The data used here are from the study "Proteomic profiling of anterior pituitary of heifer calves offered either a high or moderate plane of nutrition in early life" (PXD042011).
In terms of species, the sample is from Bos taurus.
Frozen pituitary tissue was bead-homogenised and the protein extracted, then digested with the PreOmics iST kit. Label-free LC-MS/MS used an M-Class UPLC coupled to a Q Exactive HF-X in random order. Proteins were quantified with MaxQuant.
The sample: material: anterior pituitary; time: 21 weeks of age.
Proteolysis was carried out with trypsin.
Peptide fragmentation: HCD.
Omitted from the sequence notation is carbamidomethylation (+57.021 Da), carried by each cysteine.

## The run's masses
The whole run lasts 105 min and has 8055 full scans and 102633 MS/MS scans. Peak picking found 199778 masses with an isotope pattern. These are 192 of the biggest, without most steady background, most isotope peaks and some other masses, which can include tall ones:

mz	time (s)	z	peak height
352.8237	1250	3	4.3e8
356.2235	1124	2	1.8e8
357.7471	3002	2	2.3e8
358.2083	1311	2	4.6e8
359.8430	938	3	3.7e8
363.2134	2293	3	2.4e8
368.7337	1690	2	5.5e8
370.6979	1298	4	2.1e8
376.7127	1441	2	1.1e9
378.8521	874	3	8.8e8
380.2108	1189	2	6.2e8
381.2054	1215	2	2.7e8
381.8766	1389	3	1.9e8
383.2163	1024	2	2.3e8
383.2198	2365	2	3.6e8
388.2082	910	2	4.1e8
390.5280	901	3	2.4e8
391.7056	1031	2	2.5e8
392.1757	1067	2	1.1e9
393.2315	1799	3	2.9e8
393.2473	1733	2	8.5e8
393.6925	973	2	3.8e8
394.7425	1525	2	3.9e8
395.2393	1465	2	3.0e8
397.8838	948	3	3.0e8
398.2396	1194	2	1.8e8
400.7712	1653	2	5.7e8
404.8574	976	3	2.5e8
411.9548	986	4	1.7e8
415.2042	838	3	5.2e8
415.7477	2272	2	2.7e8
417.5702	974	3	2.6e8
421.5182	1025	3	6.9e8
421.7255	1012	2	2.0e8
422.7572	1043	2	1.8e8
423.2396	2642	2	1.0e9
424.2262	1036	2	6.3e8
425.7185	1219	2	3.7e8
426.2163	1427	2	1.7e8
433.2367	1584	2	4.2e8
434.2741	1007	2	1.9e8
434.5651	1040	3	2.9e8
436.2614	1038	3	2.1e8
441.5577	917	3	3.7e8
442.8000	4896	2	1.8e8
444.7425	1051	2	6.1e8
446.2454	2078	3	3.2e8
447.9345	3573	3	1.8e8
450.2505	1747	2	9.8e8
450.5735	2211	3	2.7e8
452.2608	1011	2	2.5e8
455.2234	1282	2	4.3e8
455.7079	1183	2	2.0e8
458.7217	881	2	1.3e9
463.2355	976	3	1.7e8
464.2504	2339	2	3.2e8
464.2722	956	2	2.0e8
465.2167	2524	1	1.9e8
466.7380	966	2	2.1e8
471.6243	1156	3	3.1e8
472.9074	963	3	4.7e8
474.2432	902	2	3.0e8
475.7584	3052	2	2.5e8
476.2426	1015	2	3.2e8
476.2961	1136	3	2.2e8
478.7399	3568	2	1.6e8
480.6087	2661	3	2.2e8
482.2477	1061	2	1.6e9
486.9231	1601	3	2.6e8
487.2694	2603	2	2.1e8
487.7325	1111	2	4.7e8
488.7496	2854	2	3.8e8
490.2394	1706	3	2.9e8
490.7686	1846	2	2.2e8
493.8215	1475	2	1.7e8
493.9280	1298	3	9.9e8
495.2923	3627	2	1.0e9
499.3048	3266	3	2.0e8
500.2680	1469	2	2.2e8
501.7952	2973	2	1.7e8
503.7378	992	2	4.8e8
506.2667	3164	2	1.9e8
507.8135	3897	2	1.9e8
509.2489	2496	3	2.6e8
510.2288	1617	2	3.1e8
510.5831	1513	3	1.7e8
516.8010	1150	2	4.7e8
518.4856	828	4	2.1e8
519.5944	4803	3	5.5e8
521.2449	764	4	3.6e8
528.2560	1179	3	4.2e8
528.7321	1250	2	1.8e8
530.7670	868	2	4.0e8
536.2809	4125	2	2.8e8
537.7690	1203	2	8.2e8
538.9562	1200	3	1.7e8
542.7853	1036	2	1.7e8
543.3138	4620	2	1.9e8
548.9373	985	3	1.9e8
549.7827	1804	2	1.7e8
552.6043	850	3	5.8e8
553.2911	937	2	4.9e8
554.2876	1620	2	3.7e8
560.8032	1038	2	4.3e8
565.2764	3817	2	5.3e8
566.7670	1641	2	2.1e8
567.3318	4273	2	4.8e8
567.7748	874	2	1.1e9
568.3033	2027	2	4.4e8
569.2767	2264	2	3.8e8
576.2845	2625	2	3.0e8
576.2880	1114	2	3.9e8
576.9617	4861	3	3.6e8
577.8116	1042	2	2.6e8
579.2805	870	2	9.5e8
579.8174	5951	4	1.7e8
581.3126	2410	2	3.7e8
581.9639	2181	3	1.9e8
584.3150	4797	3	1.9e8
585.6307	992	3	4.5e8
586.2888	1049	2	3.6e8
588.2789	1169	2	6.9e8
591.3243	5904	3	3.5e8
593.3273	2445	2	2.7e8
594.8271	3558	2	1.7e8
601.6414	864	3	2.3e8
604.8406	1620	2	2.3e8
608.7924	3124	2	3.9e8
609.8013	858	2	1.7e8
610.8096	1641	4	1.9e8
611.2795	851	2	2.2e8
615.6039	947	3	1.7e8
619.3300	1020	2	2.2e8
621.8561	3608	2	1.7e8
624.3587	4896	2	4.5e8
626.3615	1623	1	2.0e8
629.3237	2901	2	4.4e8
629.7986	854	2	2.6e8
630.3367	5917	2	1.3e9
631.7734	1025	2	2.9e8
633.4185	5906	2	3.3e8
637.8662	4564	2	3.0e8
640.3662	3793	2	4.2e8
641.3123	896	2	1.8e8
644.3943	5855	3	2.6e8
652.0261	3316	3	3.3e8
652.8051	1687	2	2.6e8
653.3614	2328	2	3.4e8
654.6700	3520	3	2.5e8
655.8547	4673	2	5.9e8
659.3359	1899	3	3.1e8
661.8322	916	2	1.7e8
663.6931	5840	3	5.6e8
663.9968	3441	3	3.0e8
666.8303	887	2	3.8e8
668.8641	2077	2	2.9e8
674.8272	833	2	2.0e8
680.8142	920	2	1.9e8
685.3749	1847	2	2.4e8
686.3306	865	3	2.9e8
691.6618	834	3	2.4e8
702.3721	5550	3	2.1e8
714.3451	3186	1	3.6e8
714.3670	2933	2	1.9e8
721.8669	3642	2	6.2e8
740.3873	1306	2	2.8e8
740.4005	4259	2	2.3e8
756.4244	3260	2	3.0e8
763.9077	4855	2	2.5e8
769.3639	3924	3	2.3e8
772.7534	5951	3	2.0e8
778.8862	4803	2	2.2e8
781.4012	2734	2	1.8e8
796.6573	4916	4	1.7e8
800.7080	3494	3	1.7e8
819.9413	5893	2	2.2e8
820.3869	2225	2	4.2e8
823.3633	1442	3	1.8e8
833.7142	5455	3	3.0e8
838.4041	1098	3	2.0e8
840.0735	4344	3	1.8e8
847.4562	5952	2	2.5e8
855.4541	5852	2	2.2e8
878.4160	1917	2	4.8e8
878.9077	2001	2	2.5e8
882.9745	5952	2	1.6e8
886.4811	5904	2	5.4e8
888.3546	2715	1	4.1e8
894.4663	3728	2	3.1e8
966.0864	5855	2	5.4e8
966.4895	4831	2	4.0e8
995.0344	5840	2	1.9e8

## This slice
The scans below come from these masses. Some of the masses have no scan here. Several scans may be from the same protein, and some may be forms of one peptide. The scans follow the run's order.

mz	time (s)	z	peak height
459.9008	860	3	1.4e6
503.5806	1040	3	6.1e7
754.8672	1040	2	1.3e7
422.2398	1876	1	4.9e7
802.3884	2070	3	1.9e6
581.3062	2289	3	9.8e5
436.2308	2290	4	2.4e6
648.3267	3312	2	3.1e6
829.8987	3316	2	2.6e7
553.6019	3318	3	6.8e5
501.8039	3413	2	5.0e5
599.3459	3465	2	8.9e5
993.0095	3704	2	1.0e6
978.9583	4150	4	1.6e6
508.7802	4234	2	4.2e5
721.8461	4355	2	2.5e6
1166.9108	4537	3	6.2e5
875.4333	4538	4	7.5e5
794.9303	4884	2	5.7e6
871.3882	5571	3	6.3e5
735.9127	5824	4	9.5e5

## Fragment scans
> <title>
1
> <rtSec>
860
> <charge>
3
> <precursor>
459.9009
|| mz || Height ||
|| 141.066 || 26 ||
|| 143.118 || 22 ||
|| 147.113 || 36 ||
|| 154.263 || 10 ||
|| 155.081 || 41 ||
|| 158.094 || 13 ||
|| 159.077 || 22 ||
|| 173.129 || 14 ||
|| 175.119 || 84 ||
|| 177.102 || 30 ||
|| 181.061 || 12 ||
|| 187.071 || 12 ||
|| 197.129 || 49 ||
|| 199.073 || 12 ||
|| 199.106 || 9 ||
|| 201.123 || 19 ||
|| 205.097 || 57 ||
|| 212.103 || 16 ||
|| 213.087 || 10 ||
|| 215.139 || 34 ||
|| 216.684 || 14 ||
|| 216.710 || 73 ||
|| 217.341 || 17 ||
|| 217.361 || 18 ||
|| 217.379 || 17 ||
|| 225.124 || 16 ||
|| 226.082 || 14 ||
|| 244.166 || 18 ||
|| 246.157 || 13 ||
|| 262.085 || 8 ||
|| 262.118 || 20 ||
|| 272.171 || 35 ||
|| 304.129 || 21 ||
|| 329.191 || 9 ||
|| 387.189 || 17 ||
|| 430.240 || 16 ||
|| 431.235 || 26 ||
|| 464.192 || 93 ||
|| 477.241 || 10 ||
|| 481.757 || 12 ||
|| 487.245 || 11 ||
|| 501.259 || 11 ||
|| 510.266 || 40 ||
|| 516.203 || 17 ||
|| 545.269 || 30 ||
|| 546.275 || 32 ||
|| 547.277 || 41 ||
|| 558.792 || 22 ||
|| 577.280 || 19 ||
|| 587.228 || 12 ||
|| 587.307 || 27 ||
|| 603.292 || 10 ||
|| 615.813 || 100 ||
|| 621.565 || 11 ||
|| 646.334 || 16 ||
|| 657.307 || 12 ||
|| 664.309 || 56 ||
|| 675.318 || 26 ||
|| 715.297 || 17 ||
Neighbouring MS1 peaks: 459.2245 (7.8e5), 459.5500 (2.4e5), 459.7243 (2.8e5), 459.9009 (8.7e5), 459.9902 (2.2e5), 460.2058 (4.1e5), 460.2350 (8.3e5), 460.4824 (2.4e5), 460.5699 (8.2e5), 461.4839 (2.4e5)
Possible sequences: {"FGGPGTASRPSSTR": "secure, 99%"}
Assignments: y13 2+ = 615.813, y1 = 175.119, b2 = 205.097, y5 = 547.277, y10 2+ = 510.266, a2 = 177.102, y12 2+ = 587.307, y8 2+ = 431.235, b8 = 675.318, y11 2+ = 558.792, b3 = 262.118, int GGP = 212.103, y1-NH3 = 158.094, b8-H2O = 657.307, y9 2+ = 481.757, y10-H2O 2+ = 501.259

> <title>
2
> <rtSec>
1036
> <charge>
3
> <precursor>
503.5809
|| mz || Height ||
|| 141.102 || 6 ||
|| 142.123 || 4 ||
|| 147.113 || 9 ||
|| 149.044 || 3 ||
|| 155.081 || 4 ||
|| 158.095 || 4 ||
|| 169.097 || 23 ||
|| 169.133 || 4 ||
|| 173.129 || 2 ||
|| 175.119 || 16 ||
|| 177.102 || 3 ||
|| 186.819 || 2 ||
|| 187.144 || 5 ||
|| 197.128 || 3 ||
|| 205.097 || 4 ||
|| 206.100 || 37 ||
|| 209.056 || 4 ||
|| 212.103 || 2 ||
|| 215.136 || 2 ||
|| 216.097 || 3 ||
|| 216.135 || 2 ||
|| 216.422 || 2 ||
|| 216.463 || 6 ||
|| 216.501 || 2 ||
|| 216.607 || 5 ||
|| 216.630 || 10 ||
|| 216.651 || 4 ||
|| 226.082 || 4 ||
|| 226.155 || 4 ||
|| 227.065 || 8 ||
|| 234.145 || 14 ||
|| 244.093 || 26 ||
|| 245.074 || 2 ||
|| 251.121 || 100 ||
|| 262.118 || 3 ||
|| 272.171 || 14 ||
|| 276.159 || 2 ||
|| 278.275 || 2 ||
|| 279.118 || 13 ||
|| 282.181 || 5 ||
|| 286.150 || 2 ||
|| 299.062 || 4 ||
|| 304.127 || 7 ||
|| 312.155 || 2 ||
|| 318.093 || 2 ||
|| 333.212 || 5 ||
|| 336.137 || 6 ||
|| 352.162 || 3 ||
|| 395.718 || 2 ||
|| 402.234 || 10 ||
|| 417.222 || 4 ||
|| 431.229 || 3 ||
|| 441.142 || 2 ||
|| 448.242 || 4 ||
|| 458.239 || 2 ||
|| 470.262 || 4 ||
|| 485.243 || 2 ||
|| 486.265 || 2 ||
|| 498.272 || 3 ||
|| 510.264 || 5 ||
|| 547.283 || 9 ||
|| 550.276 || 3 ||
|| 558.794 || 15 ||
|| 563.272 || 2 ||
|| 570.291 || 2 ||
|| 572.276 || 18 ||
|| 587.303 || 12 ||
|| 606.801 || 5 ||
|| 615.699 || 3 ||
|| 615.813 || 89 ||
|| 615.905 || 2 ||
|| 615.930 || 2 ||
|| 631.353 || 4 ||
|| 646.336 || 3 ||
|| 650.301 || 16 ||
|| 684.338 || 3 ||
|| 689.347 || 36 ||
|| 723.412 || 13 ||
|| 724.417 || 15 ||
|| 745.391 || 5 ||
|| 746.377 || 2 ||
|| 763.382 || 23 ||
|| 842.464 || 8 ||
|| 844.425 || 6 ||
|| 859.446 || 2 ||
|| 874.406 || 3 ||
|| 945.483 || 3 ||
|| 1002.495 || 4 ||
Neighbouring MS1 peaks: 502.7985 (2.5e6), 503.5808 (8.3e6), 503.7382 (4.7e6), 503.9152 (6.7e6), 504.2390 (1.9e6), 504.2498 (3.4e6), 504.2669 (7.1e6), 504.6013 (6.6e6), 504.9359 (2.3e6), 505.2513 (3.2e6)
Relative to scan 1, the neutral mass is about 131.04 Da heavier. Recurring here: that scan's y1, y5, y8 2+, y10 2+, y11 2+, y12 2+ and y13 2+. Shifted by that mass: that scan's b2 to 336.137 (b3 here).
Possible sequences: {"MFGGPGTASRPSSTR": "secure, 99%"}
Assignments: a2 = 251.121, y13 2+ = 615.813, y14 2+ = 689.347, y1 = 175.119, y11 2+ = 558.794, b2 = 279.118, y12 2+ = 587.303, y5 = 547.283, y8-NH3 = 844.425, b3 = 336.137, y10 2+ = 510.264, y10-NH3 = 1002.495, int FG = 205.097, int GP = 155.081, y1-NH3 = 158.095, int FG-CO = 177.102, y11-NH3 2+ = 550.276, y9-NH3 = 945.483, int FGG = 262.118, y8 2+ = 431.229, int GGP = 212.103
Likely also present: DQLSDDVSK [z=2] - y1 = 147.113, y2 = 234.145, b2 = 244.093, y3 = 333.212, y4 = 448.242, y6 = 650.301, y7 = 763.382

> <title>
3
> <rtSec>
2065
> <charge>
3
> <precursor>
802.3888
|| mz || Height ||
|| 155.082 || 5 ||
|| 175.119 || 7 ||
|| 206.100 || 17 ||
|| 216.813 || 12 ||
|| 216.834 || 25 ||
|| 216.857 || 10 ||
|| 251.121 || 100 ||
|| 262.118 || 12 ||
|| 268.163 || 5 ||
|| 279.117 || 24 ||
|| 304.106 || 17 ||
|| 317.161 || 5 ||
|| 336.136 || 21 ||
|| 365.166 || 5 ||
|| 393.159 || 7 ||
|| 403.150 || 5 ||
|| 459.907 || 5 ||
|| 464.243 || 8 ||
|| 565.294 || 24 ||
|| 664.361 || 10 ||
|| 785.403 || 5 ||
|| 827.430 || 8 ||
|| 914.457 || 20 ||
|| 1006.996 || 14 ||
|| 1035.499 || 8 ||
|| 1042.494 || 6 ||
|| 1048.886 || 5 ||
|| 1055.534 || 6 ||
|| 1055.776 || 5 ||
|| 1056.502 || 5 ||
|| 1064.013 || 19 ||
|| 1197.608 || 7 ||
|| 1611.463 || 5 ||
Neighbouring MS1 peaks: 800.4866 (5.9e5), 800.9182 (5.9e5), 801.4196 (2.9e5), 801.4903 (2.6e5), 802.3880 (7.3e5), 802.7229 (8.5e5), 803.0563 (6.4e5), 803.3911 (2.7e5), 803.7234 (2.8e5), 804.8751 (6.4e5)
Possible sequences: {"MFGGPGTASRPSSTR[Deamidated]SYVTTSTR": "outside chance, 35%"}
Assignments: a2 = 251.121, b2 = 279.117, y5 = 565.294, b3 = 336.136, y8 = 914.457, y21 2+ = 1064.013, y19 2+ = 1006.996, int FGG = 262.118, y6 = 664.361, y20 2+ = 1035.499, y4 = 464.243, y7 = 827.430, b4 = 393.159, y1 = 175.119, b11-NH3 = 1042.494, b21-H2O 2+ = 1056.502, int GP = 155.082, a4 = 365.166

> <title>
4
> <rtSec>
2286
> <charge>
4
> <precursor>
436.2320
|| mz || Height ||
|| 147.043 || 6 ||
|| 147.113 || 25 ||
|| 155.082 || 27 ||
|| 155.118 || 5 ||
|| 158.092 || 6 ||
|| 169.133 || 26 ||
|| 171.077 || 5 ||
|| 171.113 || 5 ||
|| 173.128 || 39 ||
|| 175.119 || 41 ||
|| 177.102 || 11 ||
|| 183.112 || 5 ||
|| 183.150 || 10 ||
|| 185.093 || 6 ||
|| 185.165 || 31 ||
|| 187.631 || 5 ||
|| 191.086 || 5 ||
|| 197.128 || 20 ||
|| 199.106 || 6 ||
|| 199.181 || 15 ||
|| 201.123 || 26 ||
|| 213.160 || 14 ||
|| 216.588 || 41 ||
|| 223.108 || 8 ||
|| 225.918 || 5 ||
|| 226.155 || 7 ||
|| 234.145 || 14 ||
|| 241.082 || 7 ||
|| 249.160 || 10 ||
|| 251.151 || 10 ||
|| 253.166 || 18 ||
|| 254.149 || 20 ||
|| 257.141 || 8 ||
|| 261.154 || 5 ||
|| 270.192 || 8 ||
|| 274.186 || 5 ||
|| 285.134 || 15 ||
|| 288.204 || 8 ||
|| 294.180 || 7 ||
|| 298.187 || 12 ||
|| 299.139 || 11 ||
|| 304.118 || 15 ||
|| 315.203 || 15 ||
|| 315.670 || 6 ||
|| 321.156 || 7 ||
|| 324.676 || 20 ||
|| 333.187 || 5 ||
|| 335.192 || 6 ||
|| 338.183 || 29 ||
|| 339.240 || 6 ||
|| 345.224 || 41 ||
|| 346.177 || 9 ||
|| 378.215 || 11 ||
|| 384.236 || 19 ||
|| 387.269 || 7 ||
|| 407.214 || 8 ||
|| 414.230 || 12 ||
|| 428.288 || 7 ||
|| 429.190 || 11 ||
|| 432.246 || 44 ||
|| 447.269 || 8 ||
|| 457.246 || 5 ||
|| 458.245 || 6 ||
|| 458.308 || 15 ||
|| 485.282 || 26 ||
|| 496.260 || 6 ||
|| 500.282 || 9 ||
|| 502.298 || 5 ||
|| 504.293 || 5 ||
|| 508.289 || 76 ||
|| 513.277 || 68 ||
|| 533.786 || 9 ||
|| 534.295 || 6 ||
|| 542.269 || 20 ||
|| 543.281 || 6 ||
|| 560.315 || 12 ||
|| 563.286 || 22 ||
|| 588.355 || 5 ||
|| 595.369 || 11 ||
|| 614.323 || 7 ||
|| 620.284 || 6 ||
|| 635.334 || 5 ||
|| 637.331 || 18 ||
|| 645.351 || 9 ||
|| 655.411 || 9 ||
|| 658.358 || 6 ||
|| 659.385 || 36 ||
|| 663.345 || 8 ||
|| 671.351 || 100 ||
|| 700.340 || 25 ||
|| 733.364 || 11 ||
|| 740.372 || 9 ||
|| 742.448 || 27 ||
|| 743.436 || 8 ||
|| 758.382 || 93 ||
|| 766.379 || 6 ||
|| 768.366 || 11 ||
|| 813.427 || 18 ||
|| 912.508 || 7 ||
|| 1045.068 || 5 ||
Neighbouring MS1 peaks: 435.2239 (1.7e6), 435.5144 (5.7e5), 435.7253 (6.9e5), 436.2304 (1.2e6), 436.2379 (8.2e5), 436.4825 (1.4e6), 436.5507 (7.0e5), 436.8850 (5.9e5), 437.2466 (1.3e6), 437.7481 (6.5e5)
Possible sequences: {"LRNEYGPVLHMPTSK": "secure, 99%"}
Assignments: b4 = 513.277, y4 = 432.246, a4 = 485.282, y6 = 700.340, y1 = 147.113, y5 = 563.286, int GPV = 254.149, b3 = 384.236, b2-NH3 = 253.166, y7 = 813.427, y2 = 234.145, y4-H2O = 414.230, b6 = 733.364, y10 2+ = 533.786, b4 2+ = 257.141, y7 2+ = 407.214, int PVLH = 447.269, b2 = 270.192, y8 = 912.508, y3 = 335.192

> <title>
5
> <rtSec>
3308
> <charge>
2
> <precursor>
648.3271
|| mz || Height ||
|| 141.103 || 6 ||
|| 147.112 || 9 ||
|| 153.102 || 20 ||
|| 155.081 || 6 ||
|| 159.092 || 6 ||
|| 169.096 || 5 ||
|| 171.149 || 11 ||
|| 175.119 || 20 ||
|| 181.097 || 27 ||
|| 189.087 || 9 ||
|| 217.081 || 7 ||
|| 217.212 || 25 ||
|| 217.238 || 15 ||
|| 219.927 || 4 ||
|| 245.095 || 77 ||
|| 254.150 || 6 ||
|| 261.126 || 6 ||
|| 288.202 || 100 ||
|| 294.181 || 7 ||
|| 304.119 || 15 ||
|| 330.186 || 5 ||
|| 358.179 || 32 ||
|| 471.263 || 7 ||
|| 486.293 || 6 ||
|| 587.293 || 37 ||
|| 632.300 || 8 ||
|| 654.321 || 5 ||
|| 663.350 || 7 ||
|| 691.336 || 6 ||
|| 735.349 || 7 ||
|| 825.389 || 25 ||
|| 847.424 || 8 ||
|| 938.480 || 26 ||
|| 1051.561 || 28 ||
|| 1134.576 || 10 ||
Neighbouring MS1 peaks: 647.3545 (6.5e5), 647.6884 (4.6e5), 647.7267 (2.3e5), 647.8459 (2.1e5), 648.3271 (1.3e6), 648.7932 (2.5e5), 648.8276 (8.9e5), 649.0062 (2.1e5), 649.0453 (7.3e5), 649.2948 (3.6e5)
Possible sequences: {"PM[Oxidation]ILGYW[Oxidation]DIR": "uncertain, 40%", "P[Oxidation]MILGYW[Oxidation]DIR": "outside chance, 30%"}
Too few site-determining ions to place the modification firmly.
Assignments (top candidate): y2 = 288.202, b2 = 245.095, y4-H2O = 587.293, b3 = 358.179, y8 = 1051.561, b2-CH4SO = 181.097, y7 = 938.480, y6 = 825.389, y1 = 175.119, b3-CH4SO = 294.181, b4 = 471.263, imm(W) = 159.092, int M[Oxidation]I = 261.126, a3 = 330.186

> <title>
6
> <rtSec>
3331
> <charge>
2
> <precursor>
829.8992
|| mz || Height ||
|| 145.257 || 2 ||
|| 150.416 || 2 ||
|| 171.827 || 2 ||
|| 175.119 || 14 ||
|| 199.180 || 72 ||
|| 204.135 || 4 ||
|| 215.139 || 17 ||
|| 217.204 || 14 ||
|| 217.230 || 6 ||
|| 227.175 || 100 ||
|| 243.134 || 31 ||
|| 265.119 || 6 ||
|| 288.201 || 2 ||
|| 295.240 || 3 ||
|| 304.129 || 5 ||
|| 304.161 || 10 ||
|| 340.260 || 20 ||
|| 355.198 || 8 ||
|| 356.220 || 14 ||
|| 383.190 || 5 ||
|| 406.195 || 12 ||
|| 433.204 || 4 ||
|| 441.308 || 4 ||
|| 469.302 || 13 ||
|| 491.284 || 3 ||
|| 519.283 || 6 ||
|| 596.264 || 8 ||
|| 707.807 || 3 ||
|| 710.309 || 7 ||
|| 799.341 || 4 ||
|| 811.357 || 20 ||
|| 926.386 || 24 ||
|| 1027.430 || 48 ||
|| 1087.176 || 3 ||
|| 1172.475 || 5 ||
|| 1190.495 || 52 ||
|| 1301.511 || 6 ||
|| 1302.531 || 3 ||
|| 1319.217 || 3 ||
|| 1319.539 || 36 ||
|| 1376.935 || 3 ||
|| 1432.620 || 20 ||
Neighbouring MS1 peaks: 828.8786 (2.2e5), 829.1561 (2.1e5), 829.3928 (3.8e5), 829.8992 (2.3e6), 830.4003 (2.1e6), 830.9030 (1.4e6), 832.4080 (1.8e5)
Possible sequences: {"LLLEYTDTNYEER": "secure, 99%"}
Assignments: b2 = 227.175, a2 = 199.180, y9 = 1190.495, y8 = 1027.430, y10 = 1319.539, int LE = 243.134, y7 = 926.386, y11 = 1432.620, y6 = 811.357, b3 = 340.260, int LE-CO = 215.139, int LLE = 356.220, y1 = 175.119, b4 = 469.302, int LEY = 406.195, y2 = 304.161, y4 = 596.264, y5 = 710.309, int YT = 265.119, int LLEY = 519.283, y9-H2O = 1172.475, y3 = 433.204, a4 = 441.308, y11-H2O 2+ = 707.807

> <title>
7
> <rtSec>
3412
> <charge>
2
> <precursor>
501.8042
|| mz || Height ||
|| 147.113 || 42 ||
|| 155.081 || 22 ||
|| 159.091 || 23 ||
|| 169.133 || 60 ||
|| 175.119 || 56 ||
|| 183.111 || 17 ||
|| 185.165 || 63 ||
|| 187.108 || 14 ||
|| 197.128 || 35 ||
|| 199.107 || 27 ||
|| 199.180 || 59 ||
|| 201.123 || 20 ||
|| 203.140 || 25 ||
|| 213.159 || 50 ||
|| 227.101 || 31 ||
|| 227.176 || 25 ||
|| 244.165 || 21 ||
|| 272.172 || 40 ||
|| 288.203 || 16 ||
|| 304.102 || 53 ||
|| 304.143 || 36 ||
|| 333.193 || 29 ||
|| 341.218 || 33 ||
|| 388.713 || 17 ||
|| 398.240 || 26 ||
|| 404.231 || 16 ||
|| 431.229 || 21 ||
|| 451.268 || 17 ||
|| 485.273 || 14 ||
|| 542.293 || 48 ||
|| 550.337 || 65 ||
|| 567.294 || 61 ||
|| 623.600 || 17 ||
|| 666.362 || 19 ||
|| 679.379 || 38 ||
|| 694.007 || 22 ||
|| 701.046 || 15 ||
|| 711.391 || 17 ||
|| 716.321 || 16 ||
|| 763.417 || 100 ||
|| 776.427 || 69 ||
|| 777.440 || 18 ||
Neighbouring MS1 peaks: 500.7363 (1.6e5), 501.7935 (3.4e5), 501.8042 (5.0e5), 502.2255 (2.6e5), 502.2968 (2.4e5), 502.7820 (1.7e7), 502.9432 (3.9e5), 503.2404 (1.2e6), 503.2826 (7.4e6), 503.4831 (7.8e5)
Possible sequences: {"ILPEVLYR": "secure, 98%"}
Assignments: y6 = 776.427, y4 = 550.337, a2 = 199.180, y1 = 175.119, y5 = 679.379, b2 = 227.176, y3 = 451.268, y6 2+ = 388.713
Likely also present: AGIPVYAWK [z=2] - y1 = 147.113, y2 = 333.193, y3 = 404.231, y4 = 567.294, y5 = 666.362, y6 = 763.417

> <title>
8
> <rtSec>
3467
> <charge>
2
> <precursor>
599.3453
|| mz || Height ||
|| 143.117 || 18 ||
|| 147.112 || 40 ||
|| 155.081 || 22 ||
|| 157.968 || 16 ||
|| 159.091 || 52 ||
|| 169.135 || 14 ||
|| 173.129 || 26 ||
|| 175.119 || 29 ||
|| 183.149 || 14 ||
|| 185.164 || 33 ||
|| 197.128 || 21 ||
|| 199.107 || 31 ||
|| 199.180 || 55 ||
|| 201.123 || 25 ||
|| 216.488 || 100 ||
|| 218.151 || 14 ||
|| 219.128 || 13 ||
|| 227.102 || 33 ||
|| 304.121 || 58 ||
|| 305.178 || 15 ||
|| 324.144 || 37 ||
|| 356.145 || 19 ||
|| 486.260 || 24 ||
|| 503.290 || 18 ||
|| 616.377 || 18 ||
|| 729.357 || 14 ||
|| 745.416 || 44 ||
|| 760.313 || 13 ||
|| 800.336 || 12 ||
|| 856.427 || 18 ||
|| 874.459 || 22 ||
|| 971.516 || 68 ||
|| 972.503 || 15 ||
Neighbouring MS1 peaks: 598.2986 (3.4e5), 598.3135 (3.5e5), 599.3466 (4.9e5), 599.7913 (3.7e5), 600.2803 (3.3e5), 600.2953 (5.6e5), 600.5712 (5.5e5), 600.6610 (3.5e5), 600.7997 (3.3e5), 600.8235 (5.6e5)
Possible sequences: {"ILPEEITNLR": "secure, 99%"}
Assignments: y8 = 971.516, a2 = 199.180, y6 = 745.416, y1 = 175.119, y8 2+ = 486.260, y7 = 874.459, int PEE = 356.145, y4 = 503.290, y5 = 616.377

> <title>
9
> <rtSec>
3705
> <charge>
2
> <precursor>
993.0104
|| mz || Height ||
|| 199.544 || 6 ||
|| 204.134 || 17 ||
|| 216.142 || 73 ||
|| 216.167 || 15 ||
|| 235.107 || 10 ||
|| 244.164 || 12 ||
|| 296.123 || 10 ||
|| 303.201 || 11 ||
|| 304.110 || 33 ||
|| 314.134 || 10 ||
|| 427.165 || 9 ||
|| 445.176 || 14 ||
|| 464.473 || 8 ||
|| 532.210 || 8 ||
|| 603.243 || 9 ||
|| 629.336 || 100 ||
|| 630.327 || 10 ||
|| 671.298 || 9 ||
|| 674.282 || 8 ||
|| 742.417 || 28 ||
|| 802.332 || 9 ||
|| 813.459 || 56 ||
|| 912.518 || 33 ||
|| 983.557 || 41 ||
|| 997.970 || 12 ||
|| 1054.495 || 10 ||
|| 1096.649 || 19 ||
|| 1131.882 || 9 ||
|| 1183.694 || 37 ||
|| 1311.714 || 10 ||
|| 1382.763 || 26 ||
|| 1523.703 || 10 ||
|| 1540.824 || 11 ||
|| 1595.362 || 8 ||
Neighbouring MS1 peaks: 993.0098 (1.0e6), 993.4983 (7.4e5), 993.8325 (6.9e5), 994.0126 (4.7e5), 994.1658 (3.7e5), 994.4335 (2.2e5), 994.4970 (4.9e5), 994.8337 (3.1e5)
Possible sequences: {"MPSESAAQSLAVALPASQAR": "secure, 99%"}
Assignments: y6 = 629.336, y8 = 813.459, y10 = 983.557, y12 = 1183.694, y9 = 912.518, y7 = 742.417, y14 = 1382.763, y11 = 1096.649, b4 = 445.176, y16 = 1540.824, y13 = 1311.714, int PSE-H2O = 296.123, int PSE = 314.134, b8 = 802.332, b6 = 603.243, b4-H2O = 427.165, b7 = 674.282, b5 = 532.210

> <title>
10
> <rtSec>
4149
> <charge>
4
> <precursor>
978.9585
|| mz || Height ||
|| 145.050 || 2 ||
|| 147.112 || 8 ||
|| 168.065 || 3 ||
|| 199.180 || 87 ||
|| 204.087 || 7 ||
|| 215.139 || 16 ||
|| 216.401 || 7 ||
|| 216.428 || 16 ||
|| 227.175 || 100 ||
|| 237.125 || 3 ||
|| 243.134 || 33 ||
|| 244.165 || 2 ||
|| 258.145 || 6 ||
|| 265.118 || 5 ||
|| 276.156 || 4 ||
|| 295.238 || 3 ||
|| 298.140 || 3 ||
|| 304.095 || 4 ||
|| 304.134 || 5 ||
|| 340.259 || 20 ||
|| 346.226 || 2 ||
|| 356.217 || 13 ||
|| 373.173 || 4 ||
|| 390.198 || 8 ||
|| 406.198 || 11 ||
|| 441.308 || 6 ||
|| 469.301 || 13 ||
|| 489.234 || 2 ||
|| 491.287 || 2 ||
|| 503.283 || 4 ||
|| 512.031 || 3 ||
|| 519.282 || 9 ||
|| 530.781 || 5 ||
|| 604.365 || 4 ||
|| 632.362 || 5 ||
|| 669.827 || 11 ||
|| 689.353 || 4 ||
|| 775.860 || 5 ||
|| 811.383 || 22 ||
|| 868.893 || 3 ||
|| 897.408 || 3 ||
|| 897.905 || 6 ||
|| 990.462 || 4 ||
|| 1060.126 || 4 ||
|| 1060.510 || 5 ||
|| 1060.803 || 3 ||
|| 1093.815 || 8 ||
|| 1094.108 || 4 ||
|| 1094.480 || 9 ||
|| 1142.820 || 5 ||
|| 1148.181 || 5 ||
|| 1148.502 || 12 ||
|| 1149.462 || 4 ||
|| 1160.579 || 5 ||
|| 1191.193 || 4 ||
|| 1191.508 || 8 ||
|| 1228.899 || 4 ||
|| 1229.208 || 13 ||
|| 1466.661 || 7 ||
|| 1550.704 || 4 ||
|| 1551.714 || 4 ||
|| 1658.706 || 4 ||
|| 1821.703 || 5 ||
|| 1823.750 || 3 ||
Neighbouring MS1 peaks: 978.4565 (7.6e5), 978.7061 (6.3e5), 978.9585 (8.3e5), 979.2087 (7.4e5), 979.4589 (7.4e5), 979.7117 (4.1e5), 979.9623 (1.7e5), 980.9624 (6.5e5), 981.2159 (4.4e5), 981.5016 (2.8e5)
Possible sequences: {"LLLEYTDTNYEERQYSVGDAPDYDRSQWLNEK isolated at M+2": "secure, 98%"}
Assignments: b2 = 227.175, a2 = 199.180, int LE = 243.134, y13 2+ = 811.383, b3 = 340.259, int LE-CO = 215.139, b4 = 469.301, int LLE = 356.217, int LEY = 406.198, y10 2+ = 669.827, int LLEY = 519.282, y27 3+ = 1093.815, y3 = 390.198, y1 = 147.112, b12-H2O = 1466.661, a4 = 441.308, y2-H2O = 258.145, y15 2+ M+1 = 897.905, y12 2+ = 775.860, y8 2+ = 530.781, b5 = 632.362, y28 3+ = 1148.181, int YT = 265.118, y26 3+ = 1060.126, y2 = 276.156, y12 M+1 = 1551.714, y30 3+ = 1228.899, y17 2+ = 990.462, y3-NH3 = 373.173, y4 = 503.283, y5 = 689.353, y12 = 1550.704, a5 = 604.365, y29 3+ = 1191.193, int YT-CO = 237.125, y14 2+ = 868.893, y15 2+ = 897.408

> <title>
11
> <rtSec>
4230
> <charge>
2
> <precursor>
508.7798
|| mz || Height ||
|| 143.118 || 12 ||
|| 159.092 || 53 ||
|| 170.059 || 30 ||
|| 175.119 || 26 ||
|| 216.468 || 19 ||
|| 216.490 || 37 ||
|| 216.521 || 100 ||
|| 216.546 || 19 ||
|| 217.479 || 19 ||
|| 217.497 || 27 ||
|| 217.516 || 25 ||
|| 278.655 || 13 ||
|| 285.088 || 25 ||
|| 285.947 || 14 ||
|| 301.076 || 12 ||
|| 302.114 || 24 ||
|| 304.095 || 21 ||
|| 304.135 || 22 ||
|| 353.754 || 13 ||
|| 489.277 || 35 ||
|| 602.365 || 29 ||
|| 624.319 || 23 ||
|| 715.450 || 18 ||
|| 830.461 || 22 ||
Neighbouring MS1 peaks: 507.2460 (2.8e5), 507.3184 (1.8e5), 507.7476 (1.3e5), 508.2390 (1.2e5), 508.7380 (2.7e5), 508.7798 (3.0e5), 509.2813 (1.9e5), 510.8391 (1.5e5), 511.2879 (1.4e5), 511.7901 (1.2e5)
Possible sequences: {"WDLISNLR": "secure, 99%"}
Assignments: imm(W) = 159.092, y4 = 489.277, y5 = 602.365, y1 = 175.119, b2 = 302.114, y7 = 830.461, y6 = 715.450

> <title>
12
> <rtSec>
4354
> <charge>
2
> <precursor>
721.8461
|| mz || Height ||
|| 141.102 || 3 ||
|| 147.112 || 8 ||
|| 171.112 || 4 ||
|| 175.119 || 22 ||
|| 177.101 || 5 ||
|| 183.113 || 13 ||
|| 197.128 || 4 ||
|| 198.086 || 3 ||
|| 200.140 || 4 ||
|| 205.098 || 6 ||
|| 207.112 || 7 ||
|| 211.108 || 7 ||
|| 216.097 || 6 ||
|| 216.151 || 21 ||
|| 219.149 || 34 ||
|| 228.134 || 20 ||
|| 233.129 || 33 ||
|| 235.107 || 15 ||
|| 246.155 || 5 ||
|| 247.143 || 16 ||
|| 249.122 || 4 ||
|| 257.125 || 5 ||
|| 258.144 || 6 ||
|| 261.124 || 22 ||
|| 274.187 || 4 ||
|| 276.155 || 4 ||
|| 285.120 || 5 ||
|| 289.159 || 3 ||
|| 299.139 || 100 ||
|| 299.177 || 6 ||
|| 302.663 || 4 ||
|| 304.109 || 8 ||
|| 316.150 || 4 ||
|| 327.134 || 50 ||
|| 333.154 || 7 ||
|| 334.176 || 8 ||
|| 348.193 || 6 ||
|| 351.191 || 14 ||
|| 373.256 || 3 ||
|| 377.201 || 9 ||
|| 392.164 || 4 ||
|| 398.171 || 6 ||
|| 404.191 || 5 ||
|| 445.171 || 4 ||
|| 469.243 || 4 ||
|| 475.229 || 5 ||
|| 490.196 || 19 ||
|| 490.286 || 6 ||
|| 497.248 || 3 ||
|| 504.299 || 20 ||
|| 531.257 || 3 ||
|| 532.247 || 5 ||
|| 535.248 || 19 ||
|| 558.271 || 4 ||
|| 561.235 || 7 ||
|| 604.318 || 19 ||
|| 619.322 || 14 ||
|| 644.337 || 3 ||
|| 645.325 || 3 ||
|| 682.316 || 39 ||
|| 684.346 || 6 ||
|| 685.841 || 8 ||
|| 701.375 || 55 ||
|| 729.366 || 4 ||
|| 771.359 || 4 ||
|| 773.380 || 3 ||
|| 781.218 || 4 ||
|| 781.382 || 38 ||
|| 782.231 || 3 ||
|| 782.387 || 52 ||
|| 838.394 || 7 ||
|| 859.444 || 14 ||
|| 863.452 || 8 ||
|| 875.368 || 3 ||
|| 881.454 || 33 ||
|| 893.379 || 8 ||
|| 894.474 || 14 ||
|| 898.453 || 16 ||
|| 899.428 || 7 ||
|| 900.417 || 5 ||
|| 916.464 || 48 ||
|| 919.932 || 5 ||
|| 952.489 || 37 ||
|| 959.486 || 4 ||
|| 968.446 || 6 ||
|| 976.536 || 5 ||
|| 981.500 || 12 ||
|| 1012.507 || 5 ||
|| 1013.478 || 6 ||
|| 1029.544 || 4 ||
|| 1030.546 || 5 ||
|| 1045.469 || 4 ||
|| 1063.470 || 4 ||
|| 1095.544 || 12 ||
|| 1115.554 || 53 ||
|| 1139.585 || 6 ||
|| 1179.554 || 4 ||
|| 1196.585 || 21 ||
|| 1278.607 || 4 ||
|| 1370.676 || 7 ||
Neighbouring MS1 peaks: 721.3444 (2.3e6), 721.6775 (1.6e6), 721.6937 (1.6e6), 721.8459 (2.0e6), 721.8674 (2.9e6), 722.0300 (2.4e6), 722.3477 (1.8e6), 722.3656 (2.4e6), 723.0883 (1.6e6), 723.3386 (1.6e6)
Possible sequences: {"YYYAVYDMVVR isolated at M+1": "probable, 90%"}
Assignments: a2 = 299.139, y9 = 1115.554, y6 = 782.387, b2 = 327.134, y8 = 952.489, y7 = 881.454, y1 = 175.119, y4 = 504.299, b3 = 490.196, y5 = 619.322, y7-H2O = 863.452, int YAV = 334.176, b4 = 561.235, int YYA = 398.171, y2 = 274.187, y10 = 1278.607, y3 = 373.256
Likely also present: FGQAATMEGIGAIGGTPPAFNR [z=3] - b2 = 205.098, y2 = 289.159, b3 = 333.154, b4 = 404.191, b5 = 475.229, y5 = 604.318, y6 = 701.375, y8 = 859.444, b9 = 893.379, y9 = 916.464, y10 = 1029.544

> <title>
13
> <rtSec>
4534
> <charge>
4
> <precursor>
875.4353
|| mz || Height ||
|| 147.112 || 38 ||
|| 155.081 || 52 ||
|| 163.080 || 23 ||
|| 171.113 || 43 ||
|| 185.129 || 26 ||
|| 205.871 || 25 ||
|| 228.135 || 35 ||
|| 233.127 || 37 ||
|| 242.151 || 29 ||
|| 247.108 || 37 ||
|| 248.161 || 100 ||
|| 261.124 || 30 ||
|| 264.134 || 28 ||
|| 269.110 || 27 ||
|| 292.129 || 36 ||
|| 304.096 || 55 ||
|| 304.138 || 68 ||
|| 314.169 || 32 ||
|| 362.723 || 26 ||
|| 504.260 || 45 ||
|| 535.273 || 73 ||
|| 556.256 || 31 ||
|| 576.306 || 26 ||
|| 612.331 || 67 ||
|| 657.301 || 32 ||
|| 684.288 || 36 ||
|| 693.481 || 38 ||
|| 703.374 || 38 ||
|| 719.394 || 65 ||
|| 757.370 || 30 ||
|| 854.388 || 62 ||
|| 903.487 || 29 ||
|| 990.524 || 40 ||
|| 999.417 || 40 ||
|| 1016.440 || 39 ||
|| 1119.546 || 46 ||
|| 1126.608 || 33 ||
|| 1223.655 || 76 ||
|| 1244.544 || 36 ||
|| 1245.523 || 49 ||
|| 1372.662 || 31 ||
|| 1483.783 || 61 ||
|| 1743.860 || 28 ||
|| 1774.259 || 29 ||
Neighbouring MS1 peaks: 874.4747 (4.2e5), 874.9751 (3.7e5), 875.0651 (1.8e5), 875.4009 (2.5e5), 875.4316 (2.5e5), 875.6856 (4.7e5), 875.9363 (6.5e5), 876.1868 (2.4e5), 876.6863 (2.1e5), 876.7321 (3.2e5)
Possible sequences: {"QYPANQGQEVEYLVTGTHPYPPGPGVALTADTK": "probable, 90%"}
Assignments: y2 = 248.161, y13 = 1223.655, y5 = 535.273, y13 2+ = 612.331, y7 = 719.394, y15 = 1483.783, b9-NH3 = 999.417, b9 = 1016.440, y1 = 147.112, b2 = 292.129, b11 = 1244.544, int GVA = 228.135, y12 = 1126.608, b5-H2O = 556.256, a2 = 264.134

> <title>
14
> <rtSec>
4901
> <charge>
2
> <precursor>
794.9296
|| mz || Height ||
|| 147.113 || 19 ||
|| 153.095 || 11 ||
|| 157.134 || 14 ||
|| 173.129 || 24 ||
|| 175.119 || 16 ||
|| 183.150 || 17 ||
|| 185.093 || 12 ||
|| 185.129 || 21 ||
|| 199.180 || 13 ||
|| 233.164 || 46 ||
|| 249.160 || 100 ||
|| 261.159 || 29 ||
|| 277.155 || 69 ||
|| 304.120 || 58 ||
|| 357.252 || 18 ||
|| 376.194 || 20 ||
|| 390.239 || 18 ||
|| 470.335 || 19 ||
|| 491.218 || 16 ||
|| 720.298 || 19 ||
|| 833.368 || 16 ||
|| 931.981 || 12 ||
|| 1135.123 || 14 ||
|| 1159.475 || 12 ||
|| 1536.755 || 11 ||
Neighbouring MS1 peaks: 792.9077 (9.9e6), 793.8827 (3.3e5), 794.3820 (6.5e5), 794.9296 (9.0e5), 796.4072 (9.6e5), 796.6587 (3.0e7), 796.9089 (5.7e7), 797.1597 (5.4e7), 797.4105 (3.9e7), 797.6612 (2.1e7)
Possible sequences: no reliable match

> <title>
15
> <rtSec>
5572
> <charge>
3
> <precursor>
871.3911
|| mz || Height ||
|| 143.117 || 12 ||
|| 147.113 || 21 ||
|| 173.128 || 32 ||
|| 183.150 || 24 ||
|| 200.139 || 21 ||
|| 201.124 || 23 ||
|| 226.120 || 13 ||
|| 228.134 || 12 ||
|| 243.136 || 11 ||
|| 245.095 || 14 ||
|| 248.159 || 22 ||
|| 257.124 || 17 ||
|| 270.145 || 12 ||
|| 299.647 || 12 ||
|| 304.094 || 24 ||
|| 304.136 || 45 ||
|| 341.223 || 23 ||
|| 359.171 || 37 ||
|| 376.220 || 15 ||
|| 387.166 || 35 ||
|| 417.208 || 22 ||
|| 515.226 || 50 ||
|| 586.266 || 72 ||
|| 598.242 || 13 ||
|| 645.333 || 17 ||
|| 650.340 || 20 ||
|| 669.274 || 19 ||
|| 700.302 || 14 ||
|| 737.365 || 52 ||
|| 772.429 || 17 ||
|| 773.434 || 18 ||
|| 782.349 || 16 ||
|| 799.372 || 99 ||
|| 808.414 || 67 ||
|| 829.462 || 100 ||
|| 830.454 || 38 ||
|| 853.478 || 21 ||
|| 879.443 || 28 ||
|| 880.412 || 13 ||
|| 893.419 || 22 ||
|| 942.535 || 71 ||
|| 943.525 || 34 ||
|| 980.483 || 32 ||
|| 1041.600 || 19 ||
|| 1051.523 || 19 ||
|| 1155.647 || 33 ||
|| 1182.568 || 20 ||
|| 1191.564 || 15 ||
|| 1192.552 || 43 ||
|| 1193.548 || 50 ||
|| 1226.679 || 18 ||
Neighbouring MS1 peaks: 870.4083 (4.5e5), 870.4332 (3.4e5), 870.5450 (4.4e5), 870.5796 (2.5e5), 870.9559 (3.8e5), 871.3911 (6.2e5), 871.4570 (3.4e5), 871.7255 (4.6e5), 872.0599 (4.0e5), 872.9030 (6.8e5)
Possible sequences: no reliable match

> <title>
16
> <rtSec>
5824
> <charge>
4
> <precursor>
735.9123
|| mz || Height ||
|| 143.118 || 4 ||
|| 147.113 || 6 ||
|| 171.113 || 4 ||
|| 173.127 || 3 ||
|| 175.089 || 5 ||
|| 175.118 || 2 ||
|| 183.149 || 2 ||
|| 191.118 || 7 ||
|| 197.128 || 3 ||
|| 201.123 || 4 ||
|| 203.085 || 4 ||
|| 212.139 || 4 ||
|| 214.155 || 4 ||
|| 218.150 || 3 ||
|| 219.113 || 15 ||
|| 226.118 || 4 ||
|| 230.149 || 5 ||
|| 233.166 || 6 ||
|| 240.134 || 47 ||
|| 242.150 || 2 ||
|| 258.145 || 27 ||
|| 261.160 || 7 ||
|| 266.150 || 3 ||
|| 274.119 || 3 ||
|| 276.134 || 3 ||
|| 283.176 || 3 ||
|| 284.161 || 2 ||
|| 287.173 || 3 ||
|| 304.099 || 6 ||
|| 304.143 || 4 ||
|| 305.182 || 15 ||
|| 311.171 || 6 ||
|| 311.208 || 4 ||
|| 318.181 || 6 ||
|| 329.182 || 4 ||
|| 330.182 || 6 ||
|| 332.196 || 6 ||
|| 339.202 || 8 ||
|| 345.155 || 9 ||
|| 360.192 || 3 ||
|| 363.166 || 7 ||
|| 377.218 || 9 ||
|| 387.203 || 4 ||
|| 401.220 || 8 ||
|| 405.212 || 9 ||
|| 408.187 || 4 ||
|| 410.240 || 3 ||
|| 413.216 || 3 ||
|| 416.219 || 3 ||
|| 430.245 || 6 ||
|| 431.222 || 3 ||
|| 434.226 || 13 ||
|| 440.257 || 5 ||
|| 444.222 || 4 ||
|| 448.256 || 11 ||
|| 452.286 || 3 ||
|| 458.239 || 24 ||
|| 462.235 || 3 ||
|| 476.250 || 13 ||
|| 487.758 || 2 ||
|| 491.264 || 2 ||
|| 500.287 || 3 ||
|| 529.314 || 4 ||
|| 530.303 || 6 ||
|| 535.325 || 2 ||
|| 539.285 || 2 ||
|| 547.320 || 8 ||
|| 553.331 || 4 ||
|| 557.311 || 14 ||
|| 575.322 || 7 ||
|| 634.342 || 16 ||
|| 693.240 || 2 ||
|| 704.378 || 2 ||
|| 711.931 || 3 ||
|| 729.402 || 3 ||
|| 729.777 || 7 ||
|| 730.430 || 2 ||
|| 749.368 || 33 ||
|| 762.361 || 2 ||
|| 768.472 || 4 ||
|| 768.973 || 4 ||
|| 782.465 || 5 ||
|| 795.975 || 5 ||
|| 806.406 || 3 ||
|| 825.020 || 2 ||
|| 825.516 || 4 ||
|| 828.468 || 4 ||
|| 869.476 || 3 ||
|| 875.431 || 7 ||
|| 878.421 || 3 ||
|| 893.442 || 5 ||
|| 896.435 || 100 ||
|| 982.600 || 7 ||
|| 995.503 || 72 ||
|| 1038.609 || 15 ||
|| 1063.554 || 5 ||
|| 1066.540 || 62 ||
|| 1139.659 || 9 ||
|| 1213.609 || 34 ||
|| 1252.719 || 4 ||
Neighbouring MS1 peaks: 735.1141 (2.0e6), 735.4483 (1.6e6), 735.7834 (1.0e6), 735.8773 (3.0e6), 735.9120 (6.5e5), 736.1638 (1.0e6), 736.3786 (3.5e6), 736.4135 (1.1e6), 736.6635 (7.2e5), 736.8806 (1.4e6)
Possible sequences: {"QNHVVDISVAVSTPAGLITPIVFNAHIK": "probable, 90%"}
Assignments: y9 = 1038.609, y10 = 1139.659, b8-H2O = 875.431, y1 = 147.113, b8 = 893.442, y15 2+ = 795.975, b10 = 1063.554, y7 = 828.468, y11 = 1252.719, y13 2+ = 711.931, y6 = 729.402, b7 = 806.406, b9-H2O 2+ = 487.758
Likely also present: GSIFAVFDSIESAK [z=2] - y2 = 218.150, b3 = 258.145, y3 = 305.182, b4 = 405.212, y4 = 434.226, b5 = 476.250, b6 = 575.322, y6 = 634.342, y7 = 749.368, y8 = 896.435, y9 = 995.503, y10 = 1066.540, y11 = 1213.609

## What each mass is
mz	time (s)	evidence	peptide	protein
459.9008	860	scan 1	FGGPGTASRPSSTR	VIM
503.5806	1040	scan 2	MFGGPGTASRPSSTR	VIM
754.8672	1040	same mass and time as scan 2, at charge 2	MFGGPGTASRPSSTR	VIM
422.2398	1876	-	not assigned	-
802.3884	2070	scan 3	MFGGPGTASRPSSTR[Deamidated]SYVTTSTR (only a guess)	VIM, if the peptide is right
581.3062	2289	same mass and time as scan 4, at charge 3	LRNEYGPVLHMPTSK	PLRG1
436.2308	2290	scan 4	LRNEYGPVLHMPTSK	PLRG1
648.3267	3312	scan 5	PM[Oxidation]ILGYW[Oxidation]DIR (only a guess)	GSTM1, if the peptide is right
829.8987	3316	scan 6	LLLEYTDTNYEER	GSTM1
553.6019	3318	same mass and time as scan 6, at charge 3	LLLEYTDTNYEER	GSTM1
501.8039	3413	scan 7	ILPEVLYR	LRRC40
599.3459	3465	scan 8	ILPEEITNLR	LRRC40
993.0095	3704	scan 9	MPSESAAQSLAVALPASQAR	PLRG1
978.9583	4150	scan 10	LLLEYTDTNYEERQYSVGDAPDYDRSQWLNEK isolated at M+2	GSTM1
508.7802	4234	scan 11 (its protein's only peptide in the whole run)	WDLISNLR	MBOAT2 (rests on one peptide)
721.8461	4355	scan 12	YYYAVYDMVVR isolated at M+1	LAMB1
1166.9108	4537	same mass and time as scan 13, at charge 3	QYPANQGQEVEYLVTGTHPYPPGPGVALTADTK	PLRG1
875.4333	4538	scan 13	QYPANQGQEVEYLVTGTHPYPPGPGVALTADTK	PLRG1
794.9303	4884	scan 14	not assigned	-
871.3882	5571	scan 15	not assigned	-
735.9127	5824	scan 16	QNHVVDISVAVSTPAGLITPIVFNAHIK	DLAT

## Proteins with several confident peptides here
- Scans 1 and 2: 2 peptides of Vimentin (VIM, P48616). These scans cover residues 14-28 of its 466 residues. Scan 3 may belong here too.
- Scans 4, 9 and 13: 3 peptides of Pleiotropic regulator 1 (PLRG1, Q2KID6). These scans cover residues 48-62, 81-113 and 117-136 of its 513 residues.
- Scans 6 and 10: 2 peptides of Glutathione S-transferase Mu 1 (GSTM1, Q9N0V4). These scans cover residues 19-50 of its 218 residues. Scan 5 may belong here too.
- Scans 7 and 8: 2 peptides of Leucine-rich repeat-containing protein 40 (LRRC40, A0A3Q1MRT9). These scans cover residues 142-151 and 509-516 of its 602 residues.